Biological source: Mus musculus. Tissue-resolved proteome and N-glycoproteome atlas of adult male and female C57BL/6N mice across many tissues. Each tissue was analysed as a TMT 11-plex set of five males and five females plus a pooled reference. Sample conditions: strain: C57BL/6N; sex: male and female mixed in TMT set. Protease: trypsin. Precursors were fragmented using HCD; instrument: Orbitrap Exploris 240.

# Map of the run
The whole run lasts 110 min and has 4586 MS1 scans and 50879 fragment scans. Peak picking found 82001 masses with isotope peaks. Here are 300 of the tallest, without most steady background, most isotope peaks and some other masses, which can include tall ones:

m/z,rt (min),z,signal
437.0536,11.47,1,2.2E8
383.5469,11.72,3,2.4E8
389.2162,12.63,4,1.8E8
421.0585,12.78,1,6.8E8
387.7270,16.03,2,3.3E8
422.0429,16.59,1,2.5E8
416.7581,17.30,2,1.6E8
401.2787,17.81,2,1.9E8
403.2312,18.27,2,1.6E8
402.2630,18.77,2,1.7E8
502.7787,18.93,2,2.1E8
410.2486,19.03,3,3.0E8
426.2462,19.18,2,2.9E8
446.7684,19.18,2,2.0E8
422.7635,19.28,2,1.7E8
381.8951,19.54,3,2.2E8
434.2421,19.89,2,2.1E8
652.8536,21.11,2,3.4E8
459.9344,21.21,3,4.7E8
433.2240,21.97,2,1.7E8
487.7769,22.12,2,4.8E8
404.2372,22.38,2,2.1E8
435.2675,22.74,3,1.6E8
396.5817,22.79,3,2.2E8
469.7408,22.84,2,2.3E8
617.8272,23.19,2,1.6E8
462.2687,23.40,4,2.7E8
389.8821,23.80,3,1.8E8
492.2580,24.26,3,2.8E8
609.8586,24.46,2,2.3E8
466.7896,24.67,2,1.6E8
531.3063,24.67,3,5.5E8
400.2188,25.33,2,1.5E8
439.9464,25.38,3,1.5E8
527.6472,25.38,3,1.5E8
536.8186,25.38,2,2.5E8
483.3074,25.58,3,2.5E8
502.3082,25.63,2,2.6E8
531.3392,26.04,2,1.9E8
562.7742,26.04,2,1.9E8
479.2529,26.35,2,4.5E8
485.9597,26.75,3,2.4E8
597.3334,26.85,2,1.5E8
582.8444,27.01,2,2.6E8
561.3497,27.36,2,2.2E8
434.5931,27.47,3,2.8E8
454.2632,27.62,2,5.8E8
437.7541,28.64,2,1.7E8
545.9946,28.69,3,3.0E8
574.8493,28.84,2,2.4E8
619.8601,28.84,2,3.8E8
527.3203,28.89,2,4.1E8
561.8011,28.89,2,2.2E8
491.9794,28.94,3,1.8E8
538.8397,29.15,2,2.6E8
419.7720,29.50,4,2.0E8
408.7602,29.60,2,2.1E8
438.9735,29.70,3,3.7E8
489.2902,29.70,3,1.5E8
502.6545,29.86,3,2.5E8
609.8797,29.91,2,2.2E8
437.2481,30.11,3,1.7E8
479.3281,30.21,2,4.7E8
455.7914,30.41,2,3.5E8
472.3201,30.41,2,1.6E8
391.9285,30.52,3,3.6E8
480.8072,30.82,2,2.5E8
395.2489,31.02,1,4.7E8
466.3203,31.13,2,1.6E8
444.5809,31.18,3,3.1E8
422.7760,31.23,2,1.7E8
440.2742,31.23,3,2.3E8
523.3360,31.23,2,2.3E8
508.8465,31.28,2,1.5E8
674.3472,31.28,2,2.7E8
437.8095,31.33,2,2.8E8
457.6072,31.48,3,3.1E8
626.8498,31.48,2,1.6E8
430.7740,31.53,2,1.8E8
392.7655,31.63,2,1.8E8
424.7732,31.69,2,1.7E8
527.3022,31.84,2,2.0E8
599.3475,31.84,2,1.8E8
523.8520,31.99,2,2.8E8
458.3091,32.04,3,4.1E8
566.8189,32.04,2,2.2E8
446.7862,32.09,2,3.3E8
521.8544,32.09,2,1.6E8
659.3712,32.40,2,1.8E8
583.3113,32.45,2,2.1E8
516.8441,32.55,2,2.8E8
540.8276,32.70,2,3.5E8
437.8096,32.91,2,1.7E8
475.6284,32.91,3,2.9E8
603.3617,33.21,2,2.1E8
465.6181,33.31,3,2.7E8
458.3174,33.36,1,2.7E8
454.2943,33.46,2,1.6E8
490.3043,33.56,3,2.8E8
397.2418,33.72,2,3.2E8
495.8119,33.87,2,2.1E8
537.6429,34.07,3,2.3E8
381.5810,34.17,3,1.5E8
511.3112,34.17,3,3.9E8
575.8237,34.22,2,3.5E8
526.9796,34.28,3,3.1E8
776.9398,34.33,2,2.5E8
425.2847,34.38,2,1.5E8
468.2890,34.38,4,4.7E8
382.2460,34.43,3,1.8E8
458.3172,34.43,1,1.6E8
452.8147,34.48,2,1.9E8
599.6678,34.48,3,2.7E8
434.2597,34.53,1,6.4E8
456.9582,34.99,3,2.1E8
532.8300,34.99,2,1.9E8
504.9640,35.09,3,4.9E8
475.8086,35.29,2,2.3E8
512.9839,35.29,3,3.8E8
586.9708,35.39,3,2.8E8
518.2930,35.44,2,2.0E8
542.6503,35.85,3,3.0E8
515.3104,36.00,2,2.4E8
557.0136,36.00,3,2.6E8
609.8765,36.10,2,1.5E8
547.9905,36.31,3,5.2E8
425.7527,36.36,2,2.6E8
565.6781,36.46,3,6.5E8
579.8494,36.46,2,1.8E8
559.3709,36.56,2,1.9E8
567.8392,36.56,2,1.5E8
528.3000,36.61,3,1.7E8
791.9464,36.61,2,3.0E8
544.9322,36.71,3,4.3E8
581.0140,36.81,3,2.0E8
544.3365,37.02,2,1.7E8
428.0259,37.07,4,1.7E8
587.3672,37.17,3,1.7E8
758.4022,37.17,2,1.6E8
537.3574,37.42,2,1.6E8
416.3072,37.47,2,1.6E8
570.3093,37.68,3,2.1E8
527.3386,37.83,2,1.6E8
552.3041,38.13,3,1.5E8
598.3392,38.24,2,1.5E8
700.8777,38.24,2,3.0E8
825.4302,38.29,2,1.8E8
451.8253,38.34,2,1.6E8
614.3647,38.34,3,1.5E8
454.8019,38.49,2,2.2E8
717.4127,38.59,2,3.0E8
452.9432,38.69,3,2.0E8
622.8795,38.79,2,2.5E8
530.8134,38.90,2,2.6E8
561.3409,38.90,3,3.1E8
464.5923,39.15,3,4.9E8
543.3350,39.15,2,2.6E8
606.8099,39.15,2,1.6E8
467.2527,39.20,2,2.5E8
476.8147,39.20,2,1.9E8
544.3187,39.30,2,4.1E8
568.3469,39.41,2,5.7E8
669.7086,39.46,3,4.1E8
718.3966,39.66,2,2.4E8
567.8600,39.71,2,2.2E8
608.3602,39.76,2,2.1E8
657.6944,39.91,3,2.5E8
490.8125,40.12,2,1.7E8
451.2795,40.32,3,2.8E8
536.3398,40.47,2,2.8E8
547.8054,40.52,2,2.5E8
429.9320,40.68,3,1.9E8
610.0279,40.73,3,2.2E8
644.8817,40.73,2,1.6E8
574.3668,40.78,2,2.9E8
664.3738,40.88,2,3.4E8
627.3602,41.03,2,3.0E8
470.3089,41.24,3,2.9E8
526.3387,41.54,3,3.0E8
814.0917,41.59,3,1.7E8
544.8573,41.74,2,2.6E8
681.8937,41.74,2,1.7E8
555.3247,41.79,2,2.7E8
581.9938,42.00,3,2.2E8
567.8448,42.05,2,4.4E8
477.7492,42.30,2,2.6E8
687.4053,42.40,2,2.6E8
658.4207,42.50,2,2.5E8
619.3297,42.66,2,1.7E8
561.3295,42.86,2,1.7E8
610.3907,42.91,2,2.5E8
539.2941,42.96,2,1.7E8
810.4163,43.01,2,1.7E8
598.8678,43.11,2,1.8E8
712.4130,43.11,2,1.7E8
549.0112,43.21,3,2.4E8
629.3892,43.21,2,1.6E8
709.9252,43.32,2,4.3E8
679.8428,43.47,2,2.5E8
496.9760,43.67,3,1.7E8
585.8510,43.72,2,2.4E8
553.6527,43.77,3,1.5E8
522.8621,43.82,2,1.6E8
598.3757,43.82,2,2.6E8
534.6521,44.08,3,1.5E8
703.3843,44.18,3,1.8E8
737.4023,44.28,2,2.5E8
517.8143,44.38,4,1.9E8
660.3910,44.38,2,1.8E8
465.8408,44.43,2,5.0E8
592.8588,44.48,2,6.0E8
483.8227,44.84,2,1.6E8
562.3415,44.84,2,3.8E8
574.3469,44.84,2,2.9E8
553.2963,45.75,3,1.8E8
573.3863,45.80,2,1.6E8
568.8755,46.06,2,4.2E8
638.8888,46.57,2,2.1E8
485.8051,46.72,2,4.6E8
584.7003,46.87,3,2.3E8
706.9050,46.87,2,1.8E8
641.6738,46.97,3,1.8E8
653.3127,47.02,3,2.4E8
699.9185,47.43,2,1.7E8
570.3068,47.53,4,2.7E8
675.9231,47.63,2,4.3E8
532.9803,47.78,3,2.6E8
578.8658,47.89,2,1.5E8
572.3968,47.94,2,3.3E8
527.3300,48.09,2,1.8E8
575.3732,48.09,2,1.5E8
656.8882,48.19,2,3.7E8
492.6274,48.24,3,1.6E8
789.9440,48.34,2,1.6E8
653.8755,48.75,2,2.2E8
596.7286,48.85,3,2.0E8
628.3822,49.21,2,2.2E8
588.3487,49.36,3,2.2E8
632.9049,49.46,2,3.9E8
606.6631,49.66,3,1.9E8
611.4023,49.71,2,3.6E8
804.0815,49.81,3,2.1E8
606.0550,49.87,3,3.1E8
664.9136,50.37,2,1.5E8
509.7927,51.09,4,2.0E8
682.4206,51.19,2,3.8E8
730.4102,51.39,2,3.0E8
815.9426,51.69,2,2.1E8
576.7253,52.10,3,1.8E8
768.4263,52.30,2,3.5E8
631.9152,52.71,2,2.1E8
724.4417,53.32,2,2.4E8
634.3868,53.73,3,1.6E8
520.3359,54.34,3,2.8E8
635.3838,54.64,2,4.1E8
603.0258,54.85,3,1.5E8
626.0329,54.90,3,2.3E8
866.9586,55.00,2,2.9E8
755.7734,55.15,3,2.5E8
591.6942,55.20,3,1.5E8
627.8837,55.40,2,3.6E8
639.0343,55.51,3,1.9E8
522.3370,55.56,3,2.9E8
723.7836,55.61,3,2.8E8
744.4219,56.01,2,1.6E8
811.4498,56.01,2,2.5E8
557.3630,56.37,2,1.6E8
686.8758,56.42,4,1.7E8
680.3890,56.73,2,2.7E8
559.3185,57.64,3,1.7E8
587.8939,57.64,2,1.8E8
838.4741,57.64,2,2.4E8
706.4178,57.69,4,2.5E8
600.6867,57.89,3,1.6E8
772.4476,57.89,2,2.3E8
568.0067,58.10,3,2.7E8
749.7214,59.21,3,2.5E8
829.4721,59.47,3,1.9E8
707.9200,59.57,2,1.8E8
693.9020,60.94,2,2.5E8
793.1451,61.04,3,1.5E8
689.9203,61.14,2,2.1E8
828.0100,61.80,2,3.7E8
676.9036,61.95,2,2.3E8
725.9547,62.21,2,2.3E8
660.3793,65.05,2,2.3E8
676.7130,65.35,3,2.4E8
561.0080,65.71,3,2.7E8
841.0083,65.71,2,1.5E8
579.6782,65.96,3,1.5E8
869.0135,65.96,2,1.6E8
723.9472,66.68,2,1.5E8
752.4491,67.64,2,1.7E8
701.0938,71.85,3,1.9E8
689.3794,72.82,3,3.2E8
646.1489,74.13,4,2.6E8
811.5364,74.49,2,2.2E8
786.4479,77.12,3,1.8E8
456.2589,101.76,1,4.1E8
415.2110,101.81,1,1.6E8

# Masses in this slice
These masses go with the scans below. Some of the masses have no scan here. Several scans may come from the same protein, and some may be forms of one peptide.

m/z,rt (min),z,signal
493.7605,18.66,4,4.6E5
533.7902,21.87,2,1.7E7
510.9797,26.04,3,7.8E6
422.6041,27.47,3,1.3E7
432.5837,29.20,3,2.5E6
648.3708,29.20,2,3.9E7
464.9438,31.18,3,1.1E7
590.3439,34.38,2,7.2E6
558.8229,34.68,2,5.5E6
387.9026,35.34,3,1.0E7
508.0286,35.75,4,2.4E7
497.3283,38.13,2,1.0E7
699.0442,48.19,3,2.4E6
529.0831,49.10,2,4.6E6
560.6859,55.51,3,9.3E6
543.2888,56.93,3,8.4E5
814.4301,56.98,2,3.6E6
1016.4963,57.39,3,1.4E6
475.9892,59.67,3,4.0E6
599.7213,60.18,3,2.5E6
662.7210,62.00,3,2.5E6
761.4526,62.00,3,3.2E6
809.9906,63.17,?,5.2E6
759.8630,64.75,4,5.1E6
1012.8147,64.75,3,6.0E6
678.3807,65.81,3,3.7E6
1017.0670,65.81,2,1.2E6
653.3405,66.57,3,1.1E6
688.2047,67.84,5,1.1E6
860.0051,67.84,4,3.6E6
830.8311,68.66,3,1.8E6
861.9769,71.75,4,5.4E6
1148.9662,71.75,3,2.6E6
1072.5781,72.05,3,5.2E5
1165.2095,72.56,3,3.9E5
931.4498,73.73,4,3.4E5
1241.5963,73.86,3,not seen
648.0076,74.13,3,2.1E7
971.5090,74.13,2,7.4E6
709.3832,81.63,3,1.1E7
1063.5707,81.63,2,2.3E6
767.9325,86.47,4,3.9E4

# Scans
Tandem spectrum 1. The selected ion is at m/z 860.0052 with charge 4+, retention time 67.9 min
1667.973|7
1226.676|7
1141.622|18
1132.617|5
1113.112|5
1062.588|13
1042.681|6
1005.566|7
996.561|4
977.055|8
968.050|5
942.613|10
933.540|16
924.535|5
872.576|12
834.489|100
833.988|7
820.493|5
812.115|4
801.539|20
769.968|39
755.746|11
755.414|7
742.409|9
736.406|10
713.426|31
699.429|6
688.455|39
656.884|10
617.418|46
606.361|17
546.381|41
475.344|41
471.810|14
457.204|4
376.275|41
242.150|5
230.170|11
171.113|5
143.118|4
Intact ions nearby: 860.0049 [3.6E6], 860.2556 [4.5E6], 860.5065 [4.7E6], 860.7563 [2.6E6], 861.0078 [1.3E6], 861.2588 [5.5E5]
Identified fragments:
internal GI-CO	143.118
internal GI	171.113
tag ion	230.170
internal GLA	242.150
y1	376.275
internal PTSGN	457.204
b5++	471.810
y2	475.344
y3	546.381
b8++	606.361
y4	617.418
b9++	656.884
y5	688.455
b10++	713.426
b11++	769.968
y6	801.539
b12++	834.489
y7	872.576
b14-H2O++	924.535
b14++	933.540
b5	942.613
b15-H2O++	968.050
b15++	977.055
b16-H2O++	996.561
b16++	1005.566
y9	1042.681
b17++	1062.588
b18++	1113.112
b19-H2O++	1132.617
b19++	1141.622
b21++	1226.676
b12	1667.973
Proposed sequence: (tmt)-AGNLK(tmt)PGDTIIEPTSGNTGIGLALAAAVK(tmt) - 99%
From: Cystathionine beta-synthase (Cbs, Q91WT9)

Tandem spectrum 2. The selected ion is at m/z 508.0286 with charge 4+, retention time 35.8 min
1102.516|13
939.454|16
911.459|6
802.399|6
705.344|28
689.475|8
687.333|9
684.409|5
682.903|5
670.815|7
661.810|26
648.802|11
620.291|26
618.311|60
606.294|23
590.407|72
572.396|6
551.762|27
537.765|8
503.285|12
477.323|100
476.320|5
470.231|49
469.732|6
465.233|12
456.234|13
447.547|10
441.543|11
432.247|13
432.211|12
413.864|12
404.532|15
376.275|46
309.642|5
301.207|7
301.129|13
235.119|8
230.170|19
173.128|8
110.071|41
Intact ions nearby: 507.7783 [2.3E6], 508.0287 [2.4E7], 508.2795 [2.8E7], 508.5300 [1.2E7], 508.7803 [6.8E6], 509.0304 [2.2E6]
Identified fragments:
imm. H	110.071
tag ion	230.170
internal PH	235.119
internal HY	301.129
b1	301.207
y1	376.275
b9+++	413.864
b2	432.247
b10+++	447.547
b7++	470.231
y2	477.323
b3	503.285
b8++	551.762
y3-H2O	572.396
y3	590.407
b4	618.311
b9++	620.291
b10-H2O++	661.810
b10++	670.815
b5-H2O	687.333
y4	689.475
b5	705.344
b6	802.399
a7	911.459
b7	939.454
b8	1102.516
Proposed sequence: (tmt)-AMADSPHYHTVLTK(tmt) - 99%
From: Cystathionine beta-synthase (Cbs, Q91WT9)

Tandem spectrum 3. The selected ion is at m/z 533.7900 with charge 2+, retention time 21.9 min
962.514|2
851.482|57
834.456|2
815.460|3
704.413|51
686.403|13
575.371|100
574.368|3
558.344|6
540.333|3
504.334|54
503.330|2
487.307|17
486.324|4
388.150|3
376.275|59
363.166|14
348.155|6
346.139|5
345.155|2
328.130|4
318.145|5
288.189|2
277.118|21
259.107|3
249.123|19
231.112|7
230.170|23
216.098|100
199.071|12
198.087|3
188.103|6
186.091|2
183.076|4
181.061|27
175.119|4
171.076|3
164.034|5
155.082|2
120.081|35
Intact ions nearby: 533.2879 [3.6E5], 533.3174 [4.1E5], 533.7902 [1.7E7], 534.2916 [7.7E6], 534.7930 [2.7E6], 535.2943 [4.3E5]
Identified fragments:
imm. F	120.081
a2	188.103
b2-H2O	198.087
b2-NH3	199.071
b2	216.098
tag ion	230.170
internal FE-CO	249.123
internal FE-H2O	259.107
internal FE	277.118
b3-H2O	345.155
b3-NH3	346.139
internal FEA	348.155
b3	363.166
y1	376.275
y2-H2O	486.324
y2-NH3	487.307
y2	504.334
y3-NH3	558.344
y3	575.371
y4-H2O	686.403
y4	704.413
y5-NH3	834.456
y5	851.482
y6-NH3	962.514
Proposed sequence: SQFEAQK(tmt) - 99%
From: Isocitrate dehydrogenase [NADP] cytoplasmic (Idh1, O88844)

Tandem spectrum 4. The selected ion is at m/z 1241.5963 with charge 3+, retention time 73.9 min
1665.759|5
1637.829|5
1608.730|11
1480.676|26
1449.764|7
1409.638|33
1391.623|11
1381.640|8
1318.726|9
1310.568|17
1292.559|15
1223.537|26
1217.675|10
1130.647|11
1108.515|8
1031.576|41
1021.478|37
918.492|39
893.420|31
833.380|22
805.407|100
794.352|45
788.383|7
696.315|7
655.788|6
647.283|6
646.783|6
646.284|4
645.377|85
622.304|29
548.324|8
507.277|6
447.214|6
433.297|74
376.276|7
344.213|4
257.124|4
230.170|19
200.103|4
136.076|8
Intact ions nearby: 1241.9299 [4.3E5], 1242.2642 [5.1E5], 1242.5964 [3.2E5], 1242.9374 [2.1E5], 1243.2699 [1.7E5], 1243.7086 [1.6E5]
Identified fragments:
imm. Y	136.076
internal AQ	200.103
tag ion	230.170
internal AQG	257.124
b1	344.213
y1	376.276
y2	433.297
b2	507.277
y3	548.324
b3	622.304
y4	645.377
y5-NH3	788.383
b5	794.352
y5	805.407
b6	893.420
y6	918.492
b7	1021.478
y7	1031.576
b8	1108.515
y8	1130.647
y9	1217.675
b9	1223.537
b10-H2O	1292.559
b10	1310.568
y10	1318.726
a11	1381.640
b11-H2O	1391.623
b11	1409.638
y11	1449.764
b12	1480.676
b13	1608.730
y13	1637.829
b14	1665.759
Proposed sequence: (tmt)-NYDGDVQSDSVAQGYGSLGMMTSVLIC(cam)PDGK(tmt) - 99%
From: Isocitrate dehydrogenase [NADP] cytoplasmic (Idh1, O88844)

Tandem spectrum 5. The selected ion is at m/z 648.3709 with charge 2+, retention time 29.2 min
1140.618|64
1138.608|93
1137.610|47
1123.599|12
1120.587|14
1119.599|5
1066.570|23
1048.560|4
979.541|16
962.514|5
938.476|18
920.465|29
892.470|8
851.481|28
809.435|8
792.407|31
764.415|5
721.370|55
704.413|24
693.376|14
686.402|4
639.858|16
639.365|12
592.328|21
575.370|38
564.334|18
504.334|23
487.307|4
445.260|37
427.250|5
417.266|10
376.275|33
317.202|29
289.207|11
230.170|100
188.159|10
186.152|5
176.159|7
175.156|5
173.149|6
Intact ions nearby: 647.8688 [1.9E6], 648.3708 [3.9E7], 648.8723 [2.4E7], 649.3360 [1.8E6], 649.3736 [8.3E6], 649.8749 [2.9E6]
Against scan 3, the neutral mass is about 229.16 Da heavier. The peaks in common include scan 3's y1, y2, y3, y4 and y5. Moved by the same mass: scan 3's b2 to 445.260, b3 to 592.328.
Identified fragments:
tag ion	230.170
a1	289.207
b1	317.202
y1	376.275
a2	417.266
b2-H2O	427.250
b2	445.260
y2-NH3	487.307
y2	504.334
a3	564.334
y3	575.370
b3	592.328
p-H2O++	639.365
p-NH3++	639.858
y4-H2O	686.402
a4	693.376
y4	704.413
b4	721.370
a5	764.415
b5	792.407
y5	851.481
a6	892.470
b6	920.465
y6-NH3	962.514
y6	979.541
Proposed sequence: (tmt)-SQFEAQK(tmt) - 99%
From: Isocitrate dehydrogenase [NADP] cytoplasmic (Idh1, O88844)

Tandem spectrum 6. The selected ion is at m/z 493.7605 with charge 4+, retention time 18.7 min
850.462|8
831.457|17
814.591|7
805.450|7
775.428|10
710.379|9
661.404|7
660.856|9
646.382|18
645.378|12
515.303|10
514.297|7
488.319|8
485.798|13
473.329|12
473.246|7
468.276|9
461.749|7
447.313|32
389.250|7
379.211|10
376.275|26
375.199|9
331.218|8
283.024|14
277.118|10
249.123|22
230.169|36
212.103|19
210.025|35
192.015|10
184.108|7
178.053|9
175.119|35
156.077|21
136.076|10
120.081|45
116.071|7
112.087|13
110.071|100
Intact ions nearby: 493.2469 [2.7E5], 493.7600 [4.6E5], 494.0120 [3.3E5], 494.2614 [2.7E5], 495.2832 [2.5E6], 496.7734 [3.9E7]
Identified fragments:
imm. H	110.071
imm. R-NH3	112.087
y1	175.119
tag ion	230.169
b1	331.218
y3	389.250
b2	468.276
y4	488.319
b5	805.450
Proposed sequence: (tmt)-THVTHHPGSEGDVTLR - 90%
From: H-2 class I histocompatibility antigen, Q10 alpha chain (H2-Q10, P01898)

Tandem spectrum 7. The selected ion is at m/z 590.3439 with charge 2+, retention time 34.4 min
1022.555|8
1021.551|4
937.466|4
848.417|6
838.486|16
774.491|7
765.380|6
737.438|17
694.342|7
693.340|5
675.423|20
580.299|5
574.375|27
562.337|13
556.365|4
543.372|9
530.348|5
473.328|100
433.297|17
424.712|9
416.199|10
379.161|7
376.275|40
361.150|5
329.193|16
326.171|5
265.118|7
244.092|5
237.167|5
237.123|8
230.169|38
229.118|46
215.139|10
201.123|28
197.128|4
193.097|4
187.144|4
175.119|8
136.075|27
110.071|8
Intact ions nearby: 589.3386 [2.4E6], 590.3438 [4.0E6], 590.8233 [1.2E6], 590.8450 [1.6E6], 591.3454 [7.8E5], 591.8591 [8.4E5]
Identified fragments:
imm. Y	136.075
internal IT-CO	187.144
internal IT-H2O	197.128
a2	201.123
internal IT	215.139
b2	229.118
tag ion	230.169
internal TY-CO	237.123
internal TY	265.118
y1	376.275
y2	473.328
y3-H2O	556.365
y3	574.375
y4	737.438
y5	838.486
Proposed sequence: VEITYTPK(tmt) - 99%
From: Isocitrate dehydrogenase [NADP] cytoplasmic (Idh1, O88844)

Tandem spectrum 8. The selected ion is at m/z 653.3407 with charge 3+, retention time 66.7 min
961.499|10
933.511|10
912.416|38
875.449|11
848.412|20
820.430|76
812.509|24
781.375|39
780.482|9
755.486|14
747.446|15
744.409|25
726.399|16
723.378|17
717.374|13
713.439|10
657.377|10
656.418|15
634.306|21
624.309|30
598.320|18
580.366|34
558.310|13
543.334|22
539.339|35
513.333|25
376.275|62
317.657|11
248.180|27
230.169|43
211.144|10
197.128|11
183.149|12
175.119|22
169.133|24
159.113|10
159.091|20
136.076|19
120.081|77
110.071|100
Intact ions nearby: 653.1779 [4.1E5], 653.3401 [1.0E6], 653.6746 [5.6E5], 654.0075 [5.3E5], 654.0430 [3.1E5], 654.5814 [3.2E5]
Identified fragments:
imm. F	120.081
y1	175.119
tag ion	230.169
y6	624.309
b3	634.306
b4-CH4SO	717.374
y7	723.378
b4	781.375
y8	820.430
b5-CH4SO	848.412
b5	912.416
y9	933.511
b6-CH4SO	961.499
Proposed sequence: (tmt)-M(ox)QEFMILPVGASSFR - 99%
From: Alpha-enolase (Eno1, P17182)

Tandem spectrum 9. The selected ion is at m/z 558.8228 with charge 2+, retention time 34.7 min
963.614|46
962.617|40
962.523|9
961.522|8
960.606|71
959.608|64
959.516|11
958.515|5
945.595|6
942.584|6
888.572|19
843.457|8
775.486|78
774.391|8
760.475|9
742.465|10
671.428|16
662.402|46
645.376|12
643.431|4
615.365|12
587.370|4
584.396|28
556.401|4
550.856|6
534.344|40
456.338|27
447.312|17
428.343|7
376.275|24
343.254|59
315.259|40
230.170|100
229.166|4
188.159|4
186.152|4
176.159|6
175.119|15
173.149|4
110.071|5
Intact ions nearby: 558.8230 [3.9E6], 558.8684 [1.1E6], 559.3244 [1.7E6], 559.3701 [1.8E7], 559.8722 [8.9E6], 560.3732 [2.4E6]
Identified fragments:
y1	175.119
tag ion	230.170
a1	315.259
b1	343.254
a4	587.370
b4	615.365
y7	774.391
b6	843.457
Proposed sequence: (tmt)-IGNTPMVR - 98%
From: Cystathionine beta-synthase (Cbs, Q91WT9)

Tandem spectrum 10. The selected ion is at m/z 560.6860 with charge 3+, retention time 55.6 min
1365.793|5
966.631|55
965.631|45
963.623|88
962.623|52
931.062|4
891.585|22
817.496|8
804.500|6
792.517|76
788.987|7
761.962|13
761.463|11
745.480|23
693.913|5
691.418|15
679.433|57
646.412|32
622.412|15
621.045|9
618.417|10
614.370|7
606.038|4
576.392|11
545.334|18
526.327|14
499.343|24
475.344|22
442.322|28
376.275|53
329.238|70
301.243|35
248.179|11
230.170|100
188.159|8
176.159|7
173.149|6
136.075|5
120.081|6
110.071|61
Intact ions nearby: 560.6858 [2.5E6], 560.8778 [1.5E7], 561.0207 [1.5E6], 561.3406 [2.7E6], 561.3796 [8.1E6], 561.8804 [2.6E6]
Identified fragments:
imm. F	120.081
tag ion	230.170
y1	376.275
b3	499.343
b4	614.370
Proposed sequence: (tmt)-AVVDK(tmt)WFK(tmt) - 80%; or (tmt)-VAVDK(tmt)WFK(tmt) - 5%
The peaks leave doubt about the order of one residue pair.
From: Cystathionine beta-synthase (Cbs, Q91WT9), if the peptide is right

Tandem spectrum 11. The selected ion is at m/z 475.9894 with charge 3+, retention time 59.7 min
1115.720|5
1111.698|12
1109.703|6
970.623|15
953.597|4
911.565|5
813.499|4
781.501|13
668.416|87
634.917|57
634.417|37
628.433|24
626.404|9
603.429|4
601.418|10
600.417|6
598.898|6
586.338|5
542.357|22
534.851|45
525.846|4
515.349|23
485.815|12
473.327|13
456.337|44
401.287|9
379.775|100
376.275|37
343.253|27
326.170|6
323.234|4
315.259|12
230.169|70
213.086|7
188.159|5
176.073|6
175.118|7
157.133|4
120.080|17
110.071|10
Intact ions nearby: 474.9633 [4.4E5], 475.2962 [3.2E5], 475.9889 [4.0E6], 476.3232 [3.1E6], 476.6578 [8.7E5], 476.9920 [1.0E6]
Identified fragments:
internal PD	213.086
tag ion	230.169
a1	315.259
y3++	323.234
internal LPD	326.170
b1	343.253
y1	376.275
y4++	379.775
b2	456.337
y6++	485.815
y2-NH3	515.349
b7++	525.846
y7++	542.357
y3-NH3	628.433
b4	668.416
b5	781.501
y6-NH3	953.597
y6	970.623
Proposed sequence: (tmt)-ILPDILRK(tmt) - 99%
From: Cystathionine beta-synthase (Cbs, Q91WT9)

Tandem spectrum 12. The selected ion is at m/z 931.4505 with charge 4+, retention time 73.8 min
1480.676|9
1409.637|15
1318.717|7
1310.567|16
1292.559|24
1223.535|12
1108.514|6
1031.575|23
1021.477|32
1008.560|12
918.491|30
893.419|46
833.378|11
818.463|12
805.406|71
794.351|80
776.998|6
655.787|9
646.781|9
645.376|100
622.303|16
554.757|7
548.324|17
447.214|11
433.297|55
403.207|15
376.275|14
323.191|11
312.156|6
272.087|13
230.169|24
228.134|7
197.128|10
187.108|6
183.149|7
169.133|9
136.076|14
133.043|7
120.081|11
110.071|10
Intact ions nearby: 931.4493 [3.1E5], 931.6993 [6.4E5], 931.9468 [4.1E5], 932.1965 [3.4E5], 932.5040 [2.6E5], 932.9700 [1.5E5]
The same neutral mass as scan 4, at another charge and at about the same time. Recurring here: that scan's y1, y2, y3, y4, y5, y6, y7 and y10.
Identified fragments:
imm. C(cam)	133.043
imm. Y	136.076
internal SV	187.108
internal VQ	228.134
tag ion	230.169
y4++	323.191
y1	376.275
y5++	403.207
y2	433.297
y3	548.324
b3	622.303
y4	645.376
b5	794.351
y5	805.406
b6	893.419
y6	918.491
b7	1021.477
y7	1031.575
b8	1108.514
b9	1223.535
b10-H2O	1292.559
b10	1310.567
y10	1318.717
b11	1409.637
b12	1480.676
Proposed sequence: (tmt)-NYDGDVQSDSVAQGYGSLGMMTSVLIC(cam)PDGK(tmt) - 99%
From: Isocitrate dehydrogenase [NADP] cytoplasmic (Idh1, O88844)

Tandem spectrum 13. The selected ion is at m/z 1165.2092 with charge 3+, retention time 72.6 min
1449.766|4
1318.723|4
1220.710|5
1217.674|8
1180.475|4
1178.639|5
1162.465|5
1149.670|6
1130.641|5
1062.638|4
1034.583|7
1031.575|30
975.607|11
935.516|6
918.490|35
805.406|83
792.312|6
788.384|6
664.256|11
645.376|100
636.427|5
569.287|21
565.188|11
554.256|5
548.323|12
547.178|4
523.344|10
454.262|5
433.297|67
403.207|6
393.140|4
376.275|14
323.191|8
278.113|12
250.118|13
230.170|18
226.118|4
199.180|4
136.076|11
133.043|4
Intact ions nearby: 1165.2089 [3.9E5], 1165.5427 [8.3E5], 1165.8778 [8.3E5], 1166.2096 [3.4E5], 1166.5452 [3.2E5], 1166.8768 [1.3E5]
Relative to scan 4, this peptide measures about 229.16 Da lighter. Recurring here: that scan's y4, y5, y6, y7, y8, y9, y10 and y11. Shifted by that mass: that scan's b2 to 278.113, b3 to 393.140, b5 to 565.188, b6 to 664.256, b7 to 792.312.
Identified fragments:
imm. C(cam)	133.043
imm. Y	136.076
tag ion	230.170
a2	250.118
b2	278.113
y4++	323.191
y1	376.275
b3	393.140
y5++	403.207
y2	433.297
b5-H2O	547.178
y3	548.323
b5	565.188
y4	645.376
b6	664.256
y5-NH3	788.384
b7	792.312
y5	805.406
y6	918.490
y7	1031.575
y8	1130.641
b11-H2O	1162.465
b11	1180.475
y9	1217.674
y10	1318.723
y11	1449.766
Proposed sequence: NYDGDVQSDSVAQGYGSLGMMTSVLIC(cam)PDGK(tmt) - 99%
From: Isocitrate dehydrogenase [NADP] cytoplasmic (Idh1, O88844)

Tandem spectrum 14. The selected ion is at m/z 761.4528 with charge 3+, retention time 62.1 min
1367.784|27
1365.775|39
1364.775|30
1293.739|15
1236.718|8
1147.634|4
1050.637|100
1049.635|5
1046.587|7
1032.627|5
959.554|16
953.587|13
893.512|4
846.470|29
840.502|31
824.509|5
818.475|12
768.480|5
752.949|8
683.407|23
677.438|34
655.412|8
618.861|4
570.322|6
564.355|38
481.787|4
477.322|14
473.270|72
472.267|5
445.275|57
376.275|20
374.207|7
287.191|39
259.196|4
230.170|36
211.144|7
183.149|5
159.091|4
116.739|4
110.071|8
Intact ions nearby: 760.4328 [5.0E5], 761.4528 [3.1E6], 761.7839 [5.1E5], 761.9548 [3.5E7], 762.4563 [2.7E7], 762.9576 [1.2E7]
Identified fragments:
imm. W	159.091
tag ion	230.170
internal PLY	374.207
y1	376.275
y2	477.322
y3	564.355
y8++	618.861
y4	677.438
y5	840.502
y6	953.587
y7-H2O	1032.627
y7	1050.637
y8	1236.718
y9	1293.739
Proposed sequence: (tmt)-MALSK(tmt)GWPLYLSTK(tmt) - 99%
From: Isocitrate dehydrogenase [NADP] cytoplasmic (Idh1, O88844)

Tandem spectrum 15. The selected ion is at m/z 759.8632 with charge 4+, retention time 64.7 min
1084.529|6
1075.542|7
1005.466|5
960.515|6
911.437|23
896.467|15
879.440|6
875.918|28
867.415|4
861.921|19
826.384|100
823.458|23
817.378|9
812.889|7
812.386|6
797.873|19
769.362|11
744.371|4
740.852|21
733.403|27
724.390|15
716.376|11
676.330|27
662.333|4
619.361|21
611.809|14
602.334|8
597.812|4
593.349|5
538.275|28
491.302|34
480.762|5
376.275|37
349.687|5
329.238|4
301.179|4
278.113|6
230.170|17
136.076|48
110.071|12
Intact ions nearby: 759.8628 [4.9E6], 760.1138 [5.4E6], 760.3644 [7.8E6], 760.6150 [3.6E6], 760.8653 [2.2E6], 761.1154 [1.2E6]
Identified fragments:
imm. H	110.071
imm. Y	136.076
tag ion	230.170
internal YN	278.113
y3-H2O++	301.179
b1	329.238
y1	376.275
b6++	480.762
y2	491.302
b7++	538.275
b3	593.349
y3-NH3	602.334
b8++	611.809
y3	619.361
b9++	676.330
y4-NH3	716.376
b4	724.390
y4	733.403
b10++	740.852
b11++	769.362
b12++	797.873
b13-H2O++	817.378
b5	823.458
b13++	826.384
b14++	875.918
y5-NH3	879.440
y5	896.467
b15++	911.437
b6	960.515
b17++	1005.466
b7	1075.542
y7	1084.529
Proposed sequence: (tmt)-VTYMVHDFEEGGGVAMGMYNQDK(tmt) - 99%
From: Isocitrate dehydrogenase [NADP] cytoplasmic (Idh1, O88844)

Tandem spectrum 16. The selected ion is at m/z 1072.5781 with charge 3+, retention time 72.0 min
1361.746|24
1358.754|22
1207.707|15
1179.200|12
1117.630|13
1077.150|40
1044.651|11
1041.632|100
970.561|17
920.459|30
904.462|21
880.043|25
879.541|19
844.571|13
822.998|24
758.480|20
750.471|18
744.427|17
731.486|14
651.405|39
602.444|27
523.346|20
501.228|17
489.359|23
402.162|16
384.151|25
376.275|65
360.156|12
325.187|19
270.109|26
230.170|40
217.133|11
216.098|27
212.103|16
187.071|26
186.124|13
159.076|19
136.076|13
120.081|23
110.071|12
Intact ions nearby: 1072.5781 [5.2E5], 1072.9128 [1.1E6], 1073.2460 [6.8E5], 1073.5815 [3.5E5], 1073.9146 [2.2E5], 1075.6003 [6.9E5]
Identified fragments:
imm. F	120.081
a2	159.076
b2	187.071
internal PN	212.103
internal TN	216.098
tag ion	230.170
b3-H2O	270.109
internal PNI	325.187
y1	376.275
b4-H2O	384.151
b4	402.162
y2	489.359
b5	501.228
y3	602.444
y4	731.486
y9++	758.480
y10++	822.998
y5	844.571
y11++	879.541
y11++ 13C	880.043
y14++	1041.632
y7	1044.651
y15++	1077.150
y17++	1179.200
y18++	1207.707
Proposed sequence: DATNVGDEGGFAPNILENK(tmt)EALELLK(tmt) - 99%
From: Alpha-enolase (Eno1, P17182)

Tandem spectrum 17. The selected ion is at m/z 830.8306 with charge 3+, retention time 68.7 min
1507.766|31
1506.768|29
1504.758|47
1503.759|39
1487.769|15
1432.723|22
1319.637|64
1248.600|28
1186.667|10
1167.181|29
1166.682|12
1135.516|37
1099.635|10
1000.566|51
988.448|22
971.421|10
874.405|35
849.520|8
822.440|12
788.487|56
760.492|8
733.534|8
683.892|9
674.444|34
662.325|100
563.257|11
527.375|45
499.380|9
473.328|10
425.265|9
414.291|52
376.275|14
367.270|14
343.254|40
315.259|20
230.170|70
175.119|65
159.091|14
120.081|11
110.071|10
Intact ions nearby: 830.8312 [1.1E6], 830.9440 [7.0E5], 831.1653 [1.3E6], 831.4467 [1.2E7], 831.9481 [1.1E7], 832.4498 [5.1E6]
Identified fragments:
imm. F	120.081
tag ion	230.170
y2++	367.270
y1	376.275
b3++	425.265
b7++	683.892
y2	733.534
b3	849.520
Proposed sequence: (tmt)-FK(tmt)DIFQEIYDK(tmt)K(tmt) - 90%
From: Isocitrate dehydrogenase [NADP] cytoplasmic (Idh1, O88844)
Another precursor seems to contribute: (tmt)-LALFNPDVSWDR [z=2] - y1 175.119, b2 414.291, b3 527.375, y4 563.257, y5 662.325, b4 674.444, b5 788.487, y7 874.405, y8 988.448, b7 1000.566, b8 1099.635, y9 1135.516, b9 1186.667, y10 1248.600, y11 1319.637, b11 1487.769

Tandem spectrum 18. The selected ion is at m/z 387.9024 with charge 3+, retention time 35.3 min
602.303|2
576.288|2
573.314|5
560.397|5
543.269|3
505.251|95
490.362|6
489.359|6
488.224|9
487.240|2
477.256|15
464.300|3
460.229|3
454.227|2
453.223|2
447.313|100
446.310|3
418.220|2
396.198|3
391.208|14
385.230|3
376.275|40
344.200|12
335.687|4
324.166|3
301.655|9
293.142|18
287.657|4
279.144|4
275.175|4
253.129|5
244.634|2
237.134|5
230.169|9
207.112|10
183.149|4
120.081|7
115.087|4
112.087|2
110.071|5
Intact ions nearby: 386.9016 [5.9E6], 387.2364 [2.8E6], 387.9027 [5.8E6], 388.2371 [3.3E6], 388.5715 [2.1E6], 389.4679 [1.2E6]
Identified fragments:
imm. R-NH3	112.087
imm. F	120.081
a2	207.112
tag ion	230.169
b4++	253.129
b5-NH3++	293.142
b5++	301.655
y1	376.275
b3	391.208
internal FRN	418.220
y2	447.313
y6++	464.300
a4	477.256
b4-H2O	487.240
b4-NH3	488.224
b4	505.251
y3	560.397
b5	602.303
Proposed sequence: SFRNPLAK(tmt) - 99%
From: Alpha-enolase (Eno1, P17182)

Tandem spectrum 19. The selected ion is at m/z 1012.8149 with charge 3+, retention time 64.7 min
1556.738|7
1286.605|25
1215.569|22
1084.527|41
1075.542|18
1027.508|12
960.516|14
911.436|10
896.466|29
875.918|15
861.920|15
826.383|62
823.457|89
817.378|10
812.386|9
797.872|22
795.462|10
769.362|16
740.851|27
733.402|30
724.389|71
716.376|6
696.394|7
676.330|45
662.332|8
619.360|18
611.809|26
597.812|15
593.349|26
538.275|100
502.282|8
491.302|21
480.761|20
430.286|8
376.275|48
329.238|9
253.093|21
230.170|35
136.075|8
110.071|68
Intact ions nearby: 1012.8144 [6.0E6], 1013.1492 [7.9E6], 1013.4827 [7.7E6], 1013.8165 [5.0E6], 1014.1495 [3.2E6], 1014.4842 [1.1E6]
Same neutral mass as scan 15, at another charge and at about the same time. The peaks in common include that scan's b14++, b15++, y1, y2, y3, y4, y5 and y7.
Identified fragments:
imm. H	110.071
imm. Y	136.075
tag ion	230.170
internal HD	253.093
b1	329.238
y1	376.275
b2	430.286
b6++	480.761
y2	491.302
b7++	538.275
b3	593.349
b8++	611.809
y3	619.360
b9++	676.330
a4	696.394
y4-NH3	716.376
b4	724.389
y4	733.402
b10++	740.851
b11++	769.362
a5	795.462
b12++	797.872
b13-H2O++	817.378
b5	823.457
b13++	826.383
b14++	875.918
y5	896.466
b15++	911.436
b6	960.516
y6	1027.508
b7	1075.542
y7	1084.527
y8	1215.569
y9	1286.605
y13	1556.738
Proposed sequence: (tmt)-VTYMVHDFEEGGGVAMGMYNQDK(tmt) - 99%
From: Isocitrate dehydrogenase [NADP] cytoplasmic (Idh1, O88844)

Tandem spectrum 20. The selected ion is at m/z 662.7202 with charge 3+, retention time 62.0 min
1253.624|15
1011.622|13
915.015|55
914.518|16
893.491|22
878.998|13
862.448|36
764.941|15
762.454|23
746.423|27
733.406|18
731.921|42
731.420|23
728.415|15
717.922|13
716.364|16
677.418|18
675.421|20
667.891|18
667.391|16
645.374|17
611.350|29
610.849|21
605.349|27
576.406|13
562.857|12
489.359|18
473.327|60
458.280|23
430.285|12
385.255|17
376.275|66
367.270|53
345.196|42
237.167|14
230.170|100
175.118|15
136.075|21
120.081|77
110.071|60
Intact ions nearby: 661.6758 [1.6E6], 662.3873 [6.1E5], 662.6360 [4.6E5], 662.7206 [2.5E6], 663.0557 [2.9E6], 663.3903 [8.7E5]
Against scan 17, the neutral mass is about 504.33 Da lighter. Recurring here: scan 17's y1 and y2++. Shifted by that mass: that scan's b3 to 345.196 (b1 here).
Identified fragments:
imm. F	120.081
imm. Y	136.075
tag ion	230.170
b1	345.196
y2++	367.270
y1	376.275
a2	430.285
b2	458.280
y5++	562.857
b3	605.349
b4	733.406
y8++	764.941
b5	862.448
y4	1011.622
b8	1253.624
Proposed sequence: (tmt)-DIFQEIYDK(tmt)K(tmt) - 99%
From: Isocitrate dehydrogenase [NADP] cytoplasmic (Idh1, O88844)

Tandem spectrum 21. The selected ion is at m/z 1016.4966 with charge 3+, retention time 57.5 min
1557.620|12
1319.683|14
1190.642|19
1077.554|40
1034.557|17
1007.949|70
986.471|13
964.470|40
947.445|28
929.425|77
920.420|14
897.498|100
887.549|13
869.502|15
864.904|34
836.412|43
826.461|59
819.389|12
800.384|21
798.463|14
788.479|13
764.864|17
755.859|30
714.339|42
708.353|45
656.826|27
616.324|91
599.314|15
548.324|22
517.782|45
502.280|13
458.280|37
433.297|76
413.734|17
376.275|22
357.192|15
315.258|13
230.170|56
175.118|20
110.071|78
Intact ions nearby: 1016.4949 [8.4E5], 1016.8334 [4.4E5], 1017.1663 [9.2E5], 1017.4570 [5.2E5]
Identified fragments:
imm. H	110.071
tag ion	230.170
y1	376.275
y2	433.297
b3	502.280
b8++	517.782
y3	548.324
b9++	599.314
b4	616.324
b10++	656.826
y4	708.353
b11++	714.339
b12-H2O++	755.859
b12++	764.864
a6	798.463
b13++	800.384
y5-NH3	819.389
b6	826.461
y5	836.412
b14++	864.904
a7	869.502
b7	897.498
b15-H2O++	920.420
b15++	929.425
y6-NH3	947.445
y6	964.470
b8	1034.557
y7	1077.554
y8	1190.642
y9	1319.683
Proposed sequence: (tmt)-NASNPLAHYDDTAEEILQQC(cam)DGK(tmt) - 99%
From: Cystathionine beta-synthase (Cbs, Q91WT9)

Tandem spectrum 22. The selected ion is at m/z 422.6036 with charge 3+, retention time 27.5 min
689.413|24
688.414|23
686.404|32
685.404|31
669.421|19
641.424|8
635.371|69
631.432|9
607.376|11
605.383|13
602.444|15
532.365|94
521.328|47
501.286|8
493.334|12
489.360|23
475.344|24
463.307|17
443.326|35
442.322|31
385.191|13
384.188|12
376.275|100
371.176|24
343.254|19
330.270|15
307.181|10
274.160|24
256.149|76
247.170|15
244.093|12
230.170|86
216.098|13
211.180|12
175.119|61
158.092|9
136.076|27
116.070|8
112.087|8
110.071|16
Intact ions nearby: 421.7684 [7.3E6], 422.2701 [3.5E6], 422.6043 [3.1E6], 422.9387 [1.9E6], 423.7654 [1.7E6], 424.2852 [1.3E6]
Identified fragments:
imm. Y	136.076
tag ion	230.170
a1	330.270
y1	376.275
y2	475.344
a2	493.334
b2	521.328
y3	532.365
a3	607.376
y4	631.432
b3	635.371
Proposed sequence: K(tmt)YNVGVK(tmt) - 85%; or another sequence or form - 15%
From: Isocitrate dehydrogenase [NADP] cytoplasmic (Idh1, O88844)

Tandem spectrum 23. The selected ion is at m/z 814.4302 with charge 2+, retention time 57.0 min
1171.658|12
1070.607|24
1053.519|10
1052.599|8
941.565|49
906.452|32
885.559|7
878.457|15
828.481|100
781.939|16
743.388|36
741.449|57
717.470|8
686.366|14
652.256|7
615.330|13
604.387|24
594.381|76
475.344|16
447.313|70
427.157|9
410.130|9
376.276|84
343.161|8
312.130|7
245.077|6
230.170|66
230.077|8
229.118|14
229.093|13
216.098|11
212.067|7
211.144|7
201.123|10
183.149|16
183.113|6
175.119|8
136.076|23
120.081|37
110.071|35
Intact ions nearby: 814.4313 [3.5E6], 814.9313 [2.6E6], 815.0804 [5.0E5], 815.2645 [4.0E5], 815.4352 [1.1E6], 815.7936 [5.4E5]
Identified fragments:
imm. F	120.081
a2	201.123
internal NT	216.098
internal NN	229.093
b2	229.118
internal DN	230.077
tag ion	230.170
b3	343.161
y1	376.276
y2	447.313
y3	594.381
y4	741.449
y5	828.481
y6	941.565
y7-H2O	1052.599
y7	1070.607
y8	1171.658
Proposed sequence: LDNNTELSFFAK(tmt) - 99%
From: Isocitrate dehydrogenase [NADP] cytoplasmic (Idh1, O88844)

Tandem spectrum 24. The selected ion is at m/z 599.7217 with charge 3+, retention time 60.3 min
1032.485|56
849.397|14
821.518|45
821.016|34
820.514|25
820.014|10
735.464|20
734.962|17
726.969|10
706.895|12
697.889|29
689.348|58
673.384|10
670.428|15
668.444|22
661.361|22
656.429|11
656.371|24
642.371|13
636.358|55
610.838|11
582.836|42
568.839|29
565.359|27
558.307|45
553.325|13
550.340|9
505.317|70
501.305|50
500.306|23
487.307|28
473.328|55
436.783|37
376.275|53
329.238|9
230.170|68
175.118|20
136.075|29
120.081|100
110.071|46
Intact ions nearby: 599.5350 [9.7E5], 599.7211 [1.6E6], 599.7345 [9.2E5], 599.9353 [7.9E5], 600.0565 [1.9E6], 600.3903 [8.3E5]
Identified fragments:
y1	175.118
tag ion	230.170
b1	329.238
b3	487.307
b6++	565.359
y6	668.444
b8++	670.428
b4	673.384
b9++	726.969
y11++	734.962
y11++ 13C	735.464
Proposed sequence: (tmt)-VTGWVK(tmt)PIIIGR - 90%
From: Isocitrate dehydrogenase [NADP] cytoplasmic (Idh1, O88844)

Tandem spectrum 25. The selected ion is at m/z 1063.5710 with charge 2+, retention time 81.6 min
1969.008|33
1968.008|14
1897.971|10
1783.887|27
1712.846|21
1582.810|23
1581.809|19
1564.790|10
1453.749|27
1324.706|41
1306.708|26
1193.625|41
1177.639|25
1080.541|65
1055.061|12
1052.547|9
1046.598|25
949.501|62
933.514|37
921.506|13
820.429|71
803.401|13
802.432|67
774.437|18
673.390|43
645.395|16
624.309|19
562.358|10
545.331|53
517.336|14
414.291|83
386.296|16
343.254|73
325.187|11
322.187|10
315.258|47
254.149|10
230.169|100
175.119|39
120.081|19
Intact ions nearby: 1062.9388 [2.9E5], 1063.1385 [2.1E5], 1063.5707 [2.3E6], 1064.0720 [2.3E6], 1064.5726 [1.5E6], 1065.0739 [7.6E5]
Against scan 8, the neutral mass is about 168.13 Da heavier. Recurring here: that scan's y1, y6, y8 and y9. Moved by the same mass: scan 8's b3 to 802.432 (b5 here), b4 to 949.501 (b6 here), b5 to 1080.541 (b7 here).
Identified fragments:
imm. F	120.081
y1	175.119
tag ion	230.169
internal PVG	254.149
a1	315.258
y2	322.187
internal PVGA	325.187
b1	343.254
a2	386.296
b2	414.291
a3	517.336
b3	545.331
y6	624.309
a4	645.395
b4	673.390
a5	774.437
b5	802.432
y8-NH3	803.401
y8	820.429
a6	921.506
y9	933.514
b6	949.501
y10	1046.598
a7	1052.547
p-NH3++	1055.061
b7	1080.541
y11	1177.639
b8	1193.625
b9	1306.708
y12	1324.706
y13	1453.749
y14-NH3	1564.790
y14	1581.809
y14 13C	1582.810
y15	1712.846
y16	1783.887
Proposed sequence: (tmt)-LAMQEFMILPVGASSFR - 99%
From: Alpha-enolase (Eno1, P17182)

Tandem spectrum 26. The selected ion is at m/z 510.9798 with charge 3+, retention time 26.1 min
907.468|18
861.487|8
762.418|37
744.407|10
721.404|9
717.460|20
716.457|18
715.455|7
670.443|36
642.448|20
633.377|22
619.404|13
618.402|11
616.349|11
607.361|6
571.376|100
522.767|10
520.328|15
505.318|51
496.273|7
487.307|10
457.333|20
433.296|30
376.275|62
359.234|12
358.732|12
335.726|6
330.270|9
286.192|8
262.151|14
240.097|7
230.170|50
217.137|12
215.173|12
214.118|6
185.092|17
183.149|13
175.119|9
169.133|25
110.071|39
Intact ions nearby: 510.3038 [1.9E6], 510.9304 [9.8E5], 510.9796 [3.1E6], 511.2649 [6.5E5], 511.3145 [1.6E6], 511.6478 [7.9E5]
Identified fragments:
internal VN	214.118
tag ion	230.170
b3++	286.192
a1	330.270
b4++	335.726
y1	376.275
b2	457.333
y2-H2O	487.307
y2	505.318
b3	571.376
y3-NH3	616.349
y3	633.377
a4	642.448
b4	670.443
y4-H2O	744.407
y4	762.418
y5	861.487
Proposed sequence: K(tmt)VNVVEQEK(tmt) - 85%; or (tmt)-KVNVVEQEK(tmt) - 10%
The peaks do not settle the modification site.
From: Alpha-enolase (Eno1, P17182)

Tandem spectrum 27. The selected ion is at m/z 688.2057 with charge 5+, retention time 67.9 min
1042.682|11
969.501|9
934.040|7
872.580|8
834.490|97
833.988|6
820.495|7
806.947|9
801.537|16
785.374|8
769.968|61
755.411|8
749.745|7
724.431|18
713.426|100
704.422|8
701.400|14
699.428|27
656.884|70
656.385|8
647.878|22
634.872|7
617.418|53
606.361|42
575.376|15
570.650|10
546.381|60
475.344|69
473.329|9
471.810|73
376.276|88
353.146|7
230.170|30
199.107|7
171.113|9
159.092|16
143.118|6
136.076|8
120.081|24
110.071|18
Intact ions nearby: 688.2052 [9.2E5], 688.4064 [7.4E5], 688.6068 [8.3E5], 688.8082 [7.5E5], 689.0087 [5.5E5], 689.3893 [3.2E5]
Same neutral mass as scan 1, at another charge and at about the same time. Recurring here: that scan's b12++, y1, y2, y3, y4, y6, y7 and y9.
Identified fragments:
internal GI-CO	143.118
internal GI	171.113
internal PT	199.107
tag ion	230.170
y1	376.276
b5++	471.810
y2	475.344
y3	546.381
b8++	606.361
y4	617.418
b9-H2O++	647.878
b9++	656.884
b10-H2O++	704.422
b10++	713.426
b11++	769.968
y6	801.537
b12++	834.490
y7	872.580
y9	1042.682
Proposed sequence: (tmt)-AGNLK(tmt)PGDTIIEPTSGNTGIGLALAAAVK(tmt) - 90%
From: Cystathionine beta-synthase (Cbs, Q91WT9)

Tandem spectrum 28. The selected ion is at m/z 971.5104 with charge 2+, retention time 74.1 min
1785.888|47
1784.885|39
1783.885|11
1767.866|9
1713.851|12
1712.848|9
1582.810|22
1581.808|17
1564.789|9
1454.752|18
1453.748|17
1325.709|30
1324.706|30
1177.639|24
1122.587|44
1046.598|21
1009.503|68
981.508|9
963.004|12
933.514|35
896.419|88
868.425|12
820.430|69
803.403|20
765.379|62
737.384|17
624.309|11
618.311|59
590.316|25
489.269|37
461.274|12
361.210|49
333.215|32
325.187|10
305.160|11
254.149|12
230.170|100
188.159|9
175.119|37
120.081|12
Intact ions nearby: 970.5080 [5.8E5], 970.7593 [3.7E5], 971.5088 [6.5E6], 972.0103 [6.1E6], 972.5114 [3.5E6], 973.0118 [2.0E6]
Compared with scan 8, the neutral mass is about 15.99 Da lighter. Shared peaks include that scan's y1, y6, y8 and y9. Shifted by that mass: scan 8's b3 to 618.311, b4 to 765.379, b5 to 896.419.
Identified fragments:
imm. F	120.081
y1	175.119
tag ion	230.170
internal PVG	254.149
y2-NH3	305.160
internal PVGA	325.187
a1	333.215
b1	361.210
a2	461.274
b2	489.269
a3	590.316
b3	618.311
y6	624.309
a4	737.384
b4	765.379
y8-NH3	803.403
y8	820.430
a5	868.425
b5	896.419
y9	933.514
p-NH3++	963.004
a6	981.508
b6	1009.503
y10	1046.598
b7	1122.587
y11	1177.639
y12	1324.706
y12 13C	1325.709
y13	1453.748
y13 13C	1454.752
y14-NH3	1564.789
y14	1581.808
y14 13C	1582.810
Proposed sequence: (tmt)-MQEFMILPVGASSFR - 99%
From: Alpha-enolase (Eno1, P17182)

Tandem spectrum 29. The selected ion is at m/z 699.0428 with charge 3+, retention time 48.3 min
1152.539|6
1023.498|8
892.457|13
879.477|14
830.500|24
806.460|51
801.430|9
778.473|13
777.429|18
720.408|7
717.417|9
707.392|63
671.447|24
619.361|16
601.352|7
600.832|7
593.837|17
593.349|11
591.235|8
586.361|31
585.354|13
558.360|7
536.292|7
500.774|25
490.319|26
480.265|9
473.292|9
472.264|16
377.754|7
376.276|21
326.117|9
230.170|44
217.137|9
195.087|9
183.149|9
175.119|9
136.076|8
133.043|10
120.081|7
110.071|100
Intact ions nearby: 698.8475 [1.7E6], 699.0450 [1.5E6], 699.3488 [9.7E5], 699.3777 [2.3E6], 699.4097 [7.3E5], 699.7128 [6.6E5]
Identified fragments:
tag ion	230.170
y1	376.276
y2-NH3	473.292
y2	490.319
y3-H2O	601.352
y3	619.361
internal DK(tmt)LM	717.417
y4	720.408
y5	777.429
b5	830.500
y6	892.457
y7	1023.498
y8	1152.539
Proposed sequence: IDK(tmt)LMIEMDGTENK(tmt) - 98%
From: Alpha-enolase (Eno1, P17182)

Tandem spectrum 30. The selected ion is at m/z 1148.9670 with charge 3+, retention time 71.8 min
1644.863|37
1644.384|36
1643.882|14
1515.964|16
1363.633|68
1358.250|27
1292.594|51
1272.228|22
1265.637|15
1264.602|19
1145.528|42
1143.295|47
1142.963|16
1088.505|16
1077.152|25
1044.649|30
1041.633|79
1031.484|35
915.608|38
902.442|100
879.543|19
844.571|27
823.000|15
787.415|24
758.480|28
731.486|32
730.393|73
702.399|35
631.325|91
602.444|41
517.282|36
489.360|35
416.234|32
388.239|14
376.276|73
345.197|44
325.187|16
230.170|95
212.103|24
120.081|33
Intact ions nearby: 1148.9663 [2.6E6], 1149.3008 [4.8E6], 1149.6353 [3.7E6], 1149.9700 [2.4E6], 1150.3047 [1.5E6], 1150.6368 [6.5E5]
Relative to scan 16, the neutral mass is about 229.17 Da heavier. The peaks in common include scan 16's y4, y5, y7, y9++, y10++, y11++, y14++ and y15++. Shifted by that mass: scan 16's b2 to 416.234, b4 to 631.325, b5 to 730.393.
Identified fragments:
imm. F	120.081
internal PN	212.103
tag ion	230.170
internal PNI	325.187
b1	345.197
y1	376.276
a2	388.239
b2	416.234
y2	489.360
b3	517.282
y3	602.444
b4	631.325
a5	702.399
b5	730.393
y4	731.486
y9++	758.480
b6	787.415
y10++	823.000
y5	844.571
y11++	879.543
b7	902.442
y6	915.608
b8	1031.484
y14++	1041.633
y7	1044.649
y15++	1077.152
b9	1088.505
p-H2O+++	1142.963
p-NH3+++	1143.295
b10	1145.528
a11	1264.602
b20++	1265.637
y19++	1272.228
b11	1292.594
y21++	1358.250
b12	1363.633
y9	1515.964
Proposed sequence: (tmt)-DATNVGDEGGFAPNILENK(tmt)EALELLK(tmt) - 99%
From: Alpha-enolase (Eno1, P17182)

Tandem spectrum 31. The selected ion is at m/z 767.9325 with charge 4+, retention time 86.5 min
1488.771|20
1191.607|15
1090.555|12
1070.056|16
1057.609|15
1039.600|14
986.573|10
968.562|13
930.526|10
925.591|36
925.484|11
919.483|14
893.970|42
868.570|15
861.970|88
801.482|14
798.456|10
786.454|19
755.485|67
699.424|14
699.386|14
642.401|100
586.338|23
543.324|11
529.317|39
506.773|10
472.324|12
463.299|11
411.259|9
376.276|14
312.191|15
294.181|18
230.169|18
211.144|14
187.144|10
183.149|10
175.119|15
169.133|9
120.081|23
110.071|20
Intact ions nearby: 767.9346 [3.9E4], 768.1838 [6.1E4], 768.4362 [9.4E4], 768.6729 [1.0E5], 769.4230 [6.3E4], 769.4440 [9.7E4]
Identified fragments:
y1	175.119
tag ion	230.169
internal PLT-H2O	294.181
internal PLT	312.191
internal PLTV	411.259
y4	472.324
b3	586.338
b4	699.424
b5	786.454
y7	801.482
y8	930.526
b7-H2O	968.562
b7	986.573
b8-H2O	1039.600
b8	1057.609
y9	1090.555
y10	1191.607
y13	1488.771
Proposed sequence: (tmt)-VQELSLSAPLTVLPTVTC(cam)EDTIAILR - 90%
From: Cystathionine beta-synthase (Cbs, Q91WT9)

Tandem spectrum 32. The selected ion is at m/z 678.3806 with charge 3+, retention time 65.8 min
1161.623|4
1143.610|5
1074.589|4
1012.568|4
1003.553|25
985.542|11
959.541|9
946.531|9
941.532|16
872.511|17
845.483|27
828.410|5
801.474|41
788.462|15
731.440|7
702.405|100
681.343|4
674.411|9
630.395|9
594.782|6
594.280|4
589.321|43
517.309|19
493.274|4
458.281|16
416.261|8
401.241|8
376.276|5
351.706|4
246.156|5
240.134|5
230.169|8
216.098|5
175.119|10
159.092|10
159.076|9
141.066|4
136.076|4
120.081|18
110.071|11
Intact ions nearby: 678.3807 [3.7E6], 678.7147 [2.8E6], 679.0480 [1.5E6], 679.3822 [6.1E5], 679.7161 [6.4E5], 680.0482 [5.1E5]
Identified fragments:
internal AS-H2O	141.066
internal AS	159.076
y1	175.119
internal SAG	216.098
tag ion	230.169
y2	246.156
y4	416.261
b2	458.281
y11-H2O++	493.274
y5	517.309
b3	589.321
y6	630.395
a4	674.411
b4	702.405
y7	731.440
y8	788.462
b5	801.474
y9	845.483
b6	872.511
b7-H2O	941.532
y10	946.531
b7	959.541
y11-H2O	985.542
y11	1003.553
b8-H2O	1012.568
y12	1074.589
y13-H2O	1143.610
y13	1161.623
Proposed sequence: (tmt)-LDMLVASAGTGGTITGIAR - 99%
From: Cystathionine beta-synthase (Cbs, Q91WT9)

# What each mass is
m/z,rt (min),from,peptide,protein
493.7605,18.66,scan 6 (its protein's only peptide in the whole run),(tmt)-THVTHHPGSEGDVTLR,H2-Q10 (rests on one peptide)
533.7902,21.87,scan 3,SQFEAQK(tmt),Idh1
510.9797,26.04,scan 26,K(tmt)VNVVEQEK(tmt) (site uncertain),Eno1
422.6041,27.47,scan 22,K(tmt)YNVGVK(tmt),Idh1
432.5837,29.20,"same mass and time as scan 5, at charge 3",(tmt)-SQFEAQK(tmt),Idh1
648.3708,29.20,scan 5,(tmt)-SQFEAQK(tmt),Idh1
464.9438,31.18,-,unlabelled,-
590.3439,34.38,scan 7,VEITYTPK(tmt),Idh1
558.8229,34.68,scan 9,(tmt)-IGNTPMVR,Cbs
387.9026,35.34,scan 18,SFRNPLAK(tmt),Eno1
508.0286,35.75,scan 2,(tmt)-AMADSPHYHTVLTK(tmt),Cbs
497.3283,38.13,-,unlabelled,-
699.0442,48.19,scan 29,IDK(tmt)LMIEMDGTENK(tmt),Eno1
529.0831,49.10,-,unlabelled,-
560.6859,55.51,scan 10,(tmt)-AVVDK(tmt)WFK(tmt) (uncertain),"Cbs, if the peptide is right"
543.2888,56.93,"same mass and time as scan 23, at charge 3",LDNNTELSFFAK(tmt),Idh1
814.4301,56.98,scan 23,LDNNTELSFFAK(tmt),Idh1
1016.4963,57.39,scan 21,(tmt)-NASNPLAHYDDTAEEILQQC(cam)DGK(tmt),Cbs
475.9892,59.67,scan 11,(tmt)-ILPDILRK(tmt),Cbs
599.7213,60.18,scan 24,(tmt)-VTGWVK(tmt)PIIIGR,Idh1
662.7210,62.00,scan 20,(tmt)-DIFQEIYDK(tmt)K(tmt),Idh1
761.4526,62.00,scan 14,(tmt)-MALSK(tmt)GWPLYLSTK(tmt),Idh1
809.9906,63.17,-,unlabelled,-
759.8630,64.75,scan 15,(tmt)-VTYMVHDFEEGGGVAMGMYNQDK(tmt),Idh1
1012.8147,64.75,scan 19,(tmt)-VTYMVHDFEEGGGVAMGMYNQDK(tmt),Idh1
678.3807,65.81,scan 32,(tmt)-LDMLVASAGTGGTITGIAR,Cbs
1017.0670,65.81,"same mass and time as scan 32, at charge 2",(tmt)-LDMLVASAGTGGTITGIAR,Cbs
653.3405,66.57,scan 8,(tmt)-M(ox)QEFMILPVGASSFR,Eno1
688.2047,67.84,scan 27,(tmt)-AGNLK(tmt)PGDTIIEPTSGNTGIGLALAAAVK(tmt),Cbs
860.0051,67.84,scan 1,(tmt)-AGNLK(tmt)PGDTIIEPTSGNTGIGLALAAAVK(tmt),Cbs
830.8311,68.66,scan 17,(tmt)-FK(tmt)DIFQEIYDK(tmt)K(tmt),Idh1
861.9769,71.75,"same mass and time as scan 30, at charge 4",(tmt)-DATNVGDEGGFAPNILENK(tmt)EALELLK(tmt),Eno1
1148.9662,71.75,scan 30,(tmt)-DATNVGDEGGFAPNILENK(tmt)EALELLK(tmt),Eno1
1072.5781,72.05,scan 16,DATNVGDEGGFAPNILENK(tmt)EALELLK(tmt),Eno1
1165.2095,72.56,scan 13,NYDGDVQSDSVAQGYGSLGMMTSVLIC(cam)PDGK(tmt),Idh1
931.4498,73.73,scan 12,(tmt)-NYDGDVQSDSVAQGYGSLGMMTSVLIC(cam)PDGK(tmt),Idh1
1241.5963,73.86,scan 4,(tmt)-NYDGDVQSDSVAQGYGSLGMMTSVLIC(cam)PDGK(tmt),Idh1
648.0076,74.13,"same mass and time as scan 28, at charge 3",(tmt)-MQEFMILPVGASSFR,Eno1
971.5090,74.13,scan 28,(tmt)-MQEFMILPVGASSFR,Eno1
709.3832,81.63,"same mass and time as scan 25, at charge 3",(tmt)-LAMQEFMILPVGASSFR,Eno1
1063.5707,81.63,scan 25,(tmt)-LAMQEFMILPVGASSFR,Eno1
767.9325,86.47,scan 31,(tmt)-VQELSLSAPLTVLPTVTC(cam)EDTIAILR,Cbs

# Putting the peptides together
- Scans 1, 2, 9, 11, 21, 27, 31 and 32: 7 peptides of Cystathionine beta-synthase (Cbs, Q91WT9). These scans cover residues 56-69, 73-88, 130-158, 222-263 and 410-435 of its 561 residues. Scan 10 may belong here too.
- Scans 3, 4, 5, 7, 12, 13, 14, 15, 17, 19, 20, 22, 23 and 24: 10 peptides of Isocitrate dehydrogenase [NADP] cytoplasmic (Idh1, O88844). These scans cover residues 66-72, 121-132, 152-159, 165-187, 199-212, 223-234, 237-243, 271-301 and 346-357 of its 414 residues.
- Scans 8, 16, 18, 25, 26, 28, 29 and 30: 6 peptides of Alpha-enolase (Eno1, P17182). These scans cover residues 81-103, 163-179, 203-228 and 427-434 of its 434 residues.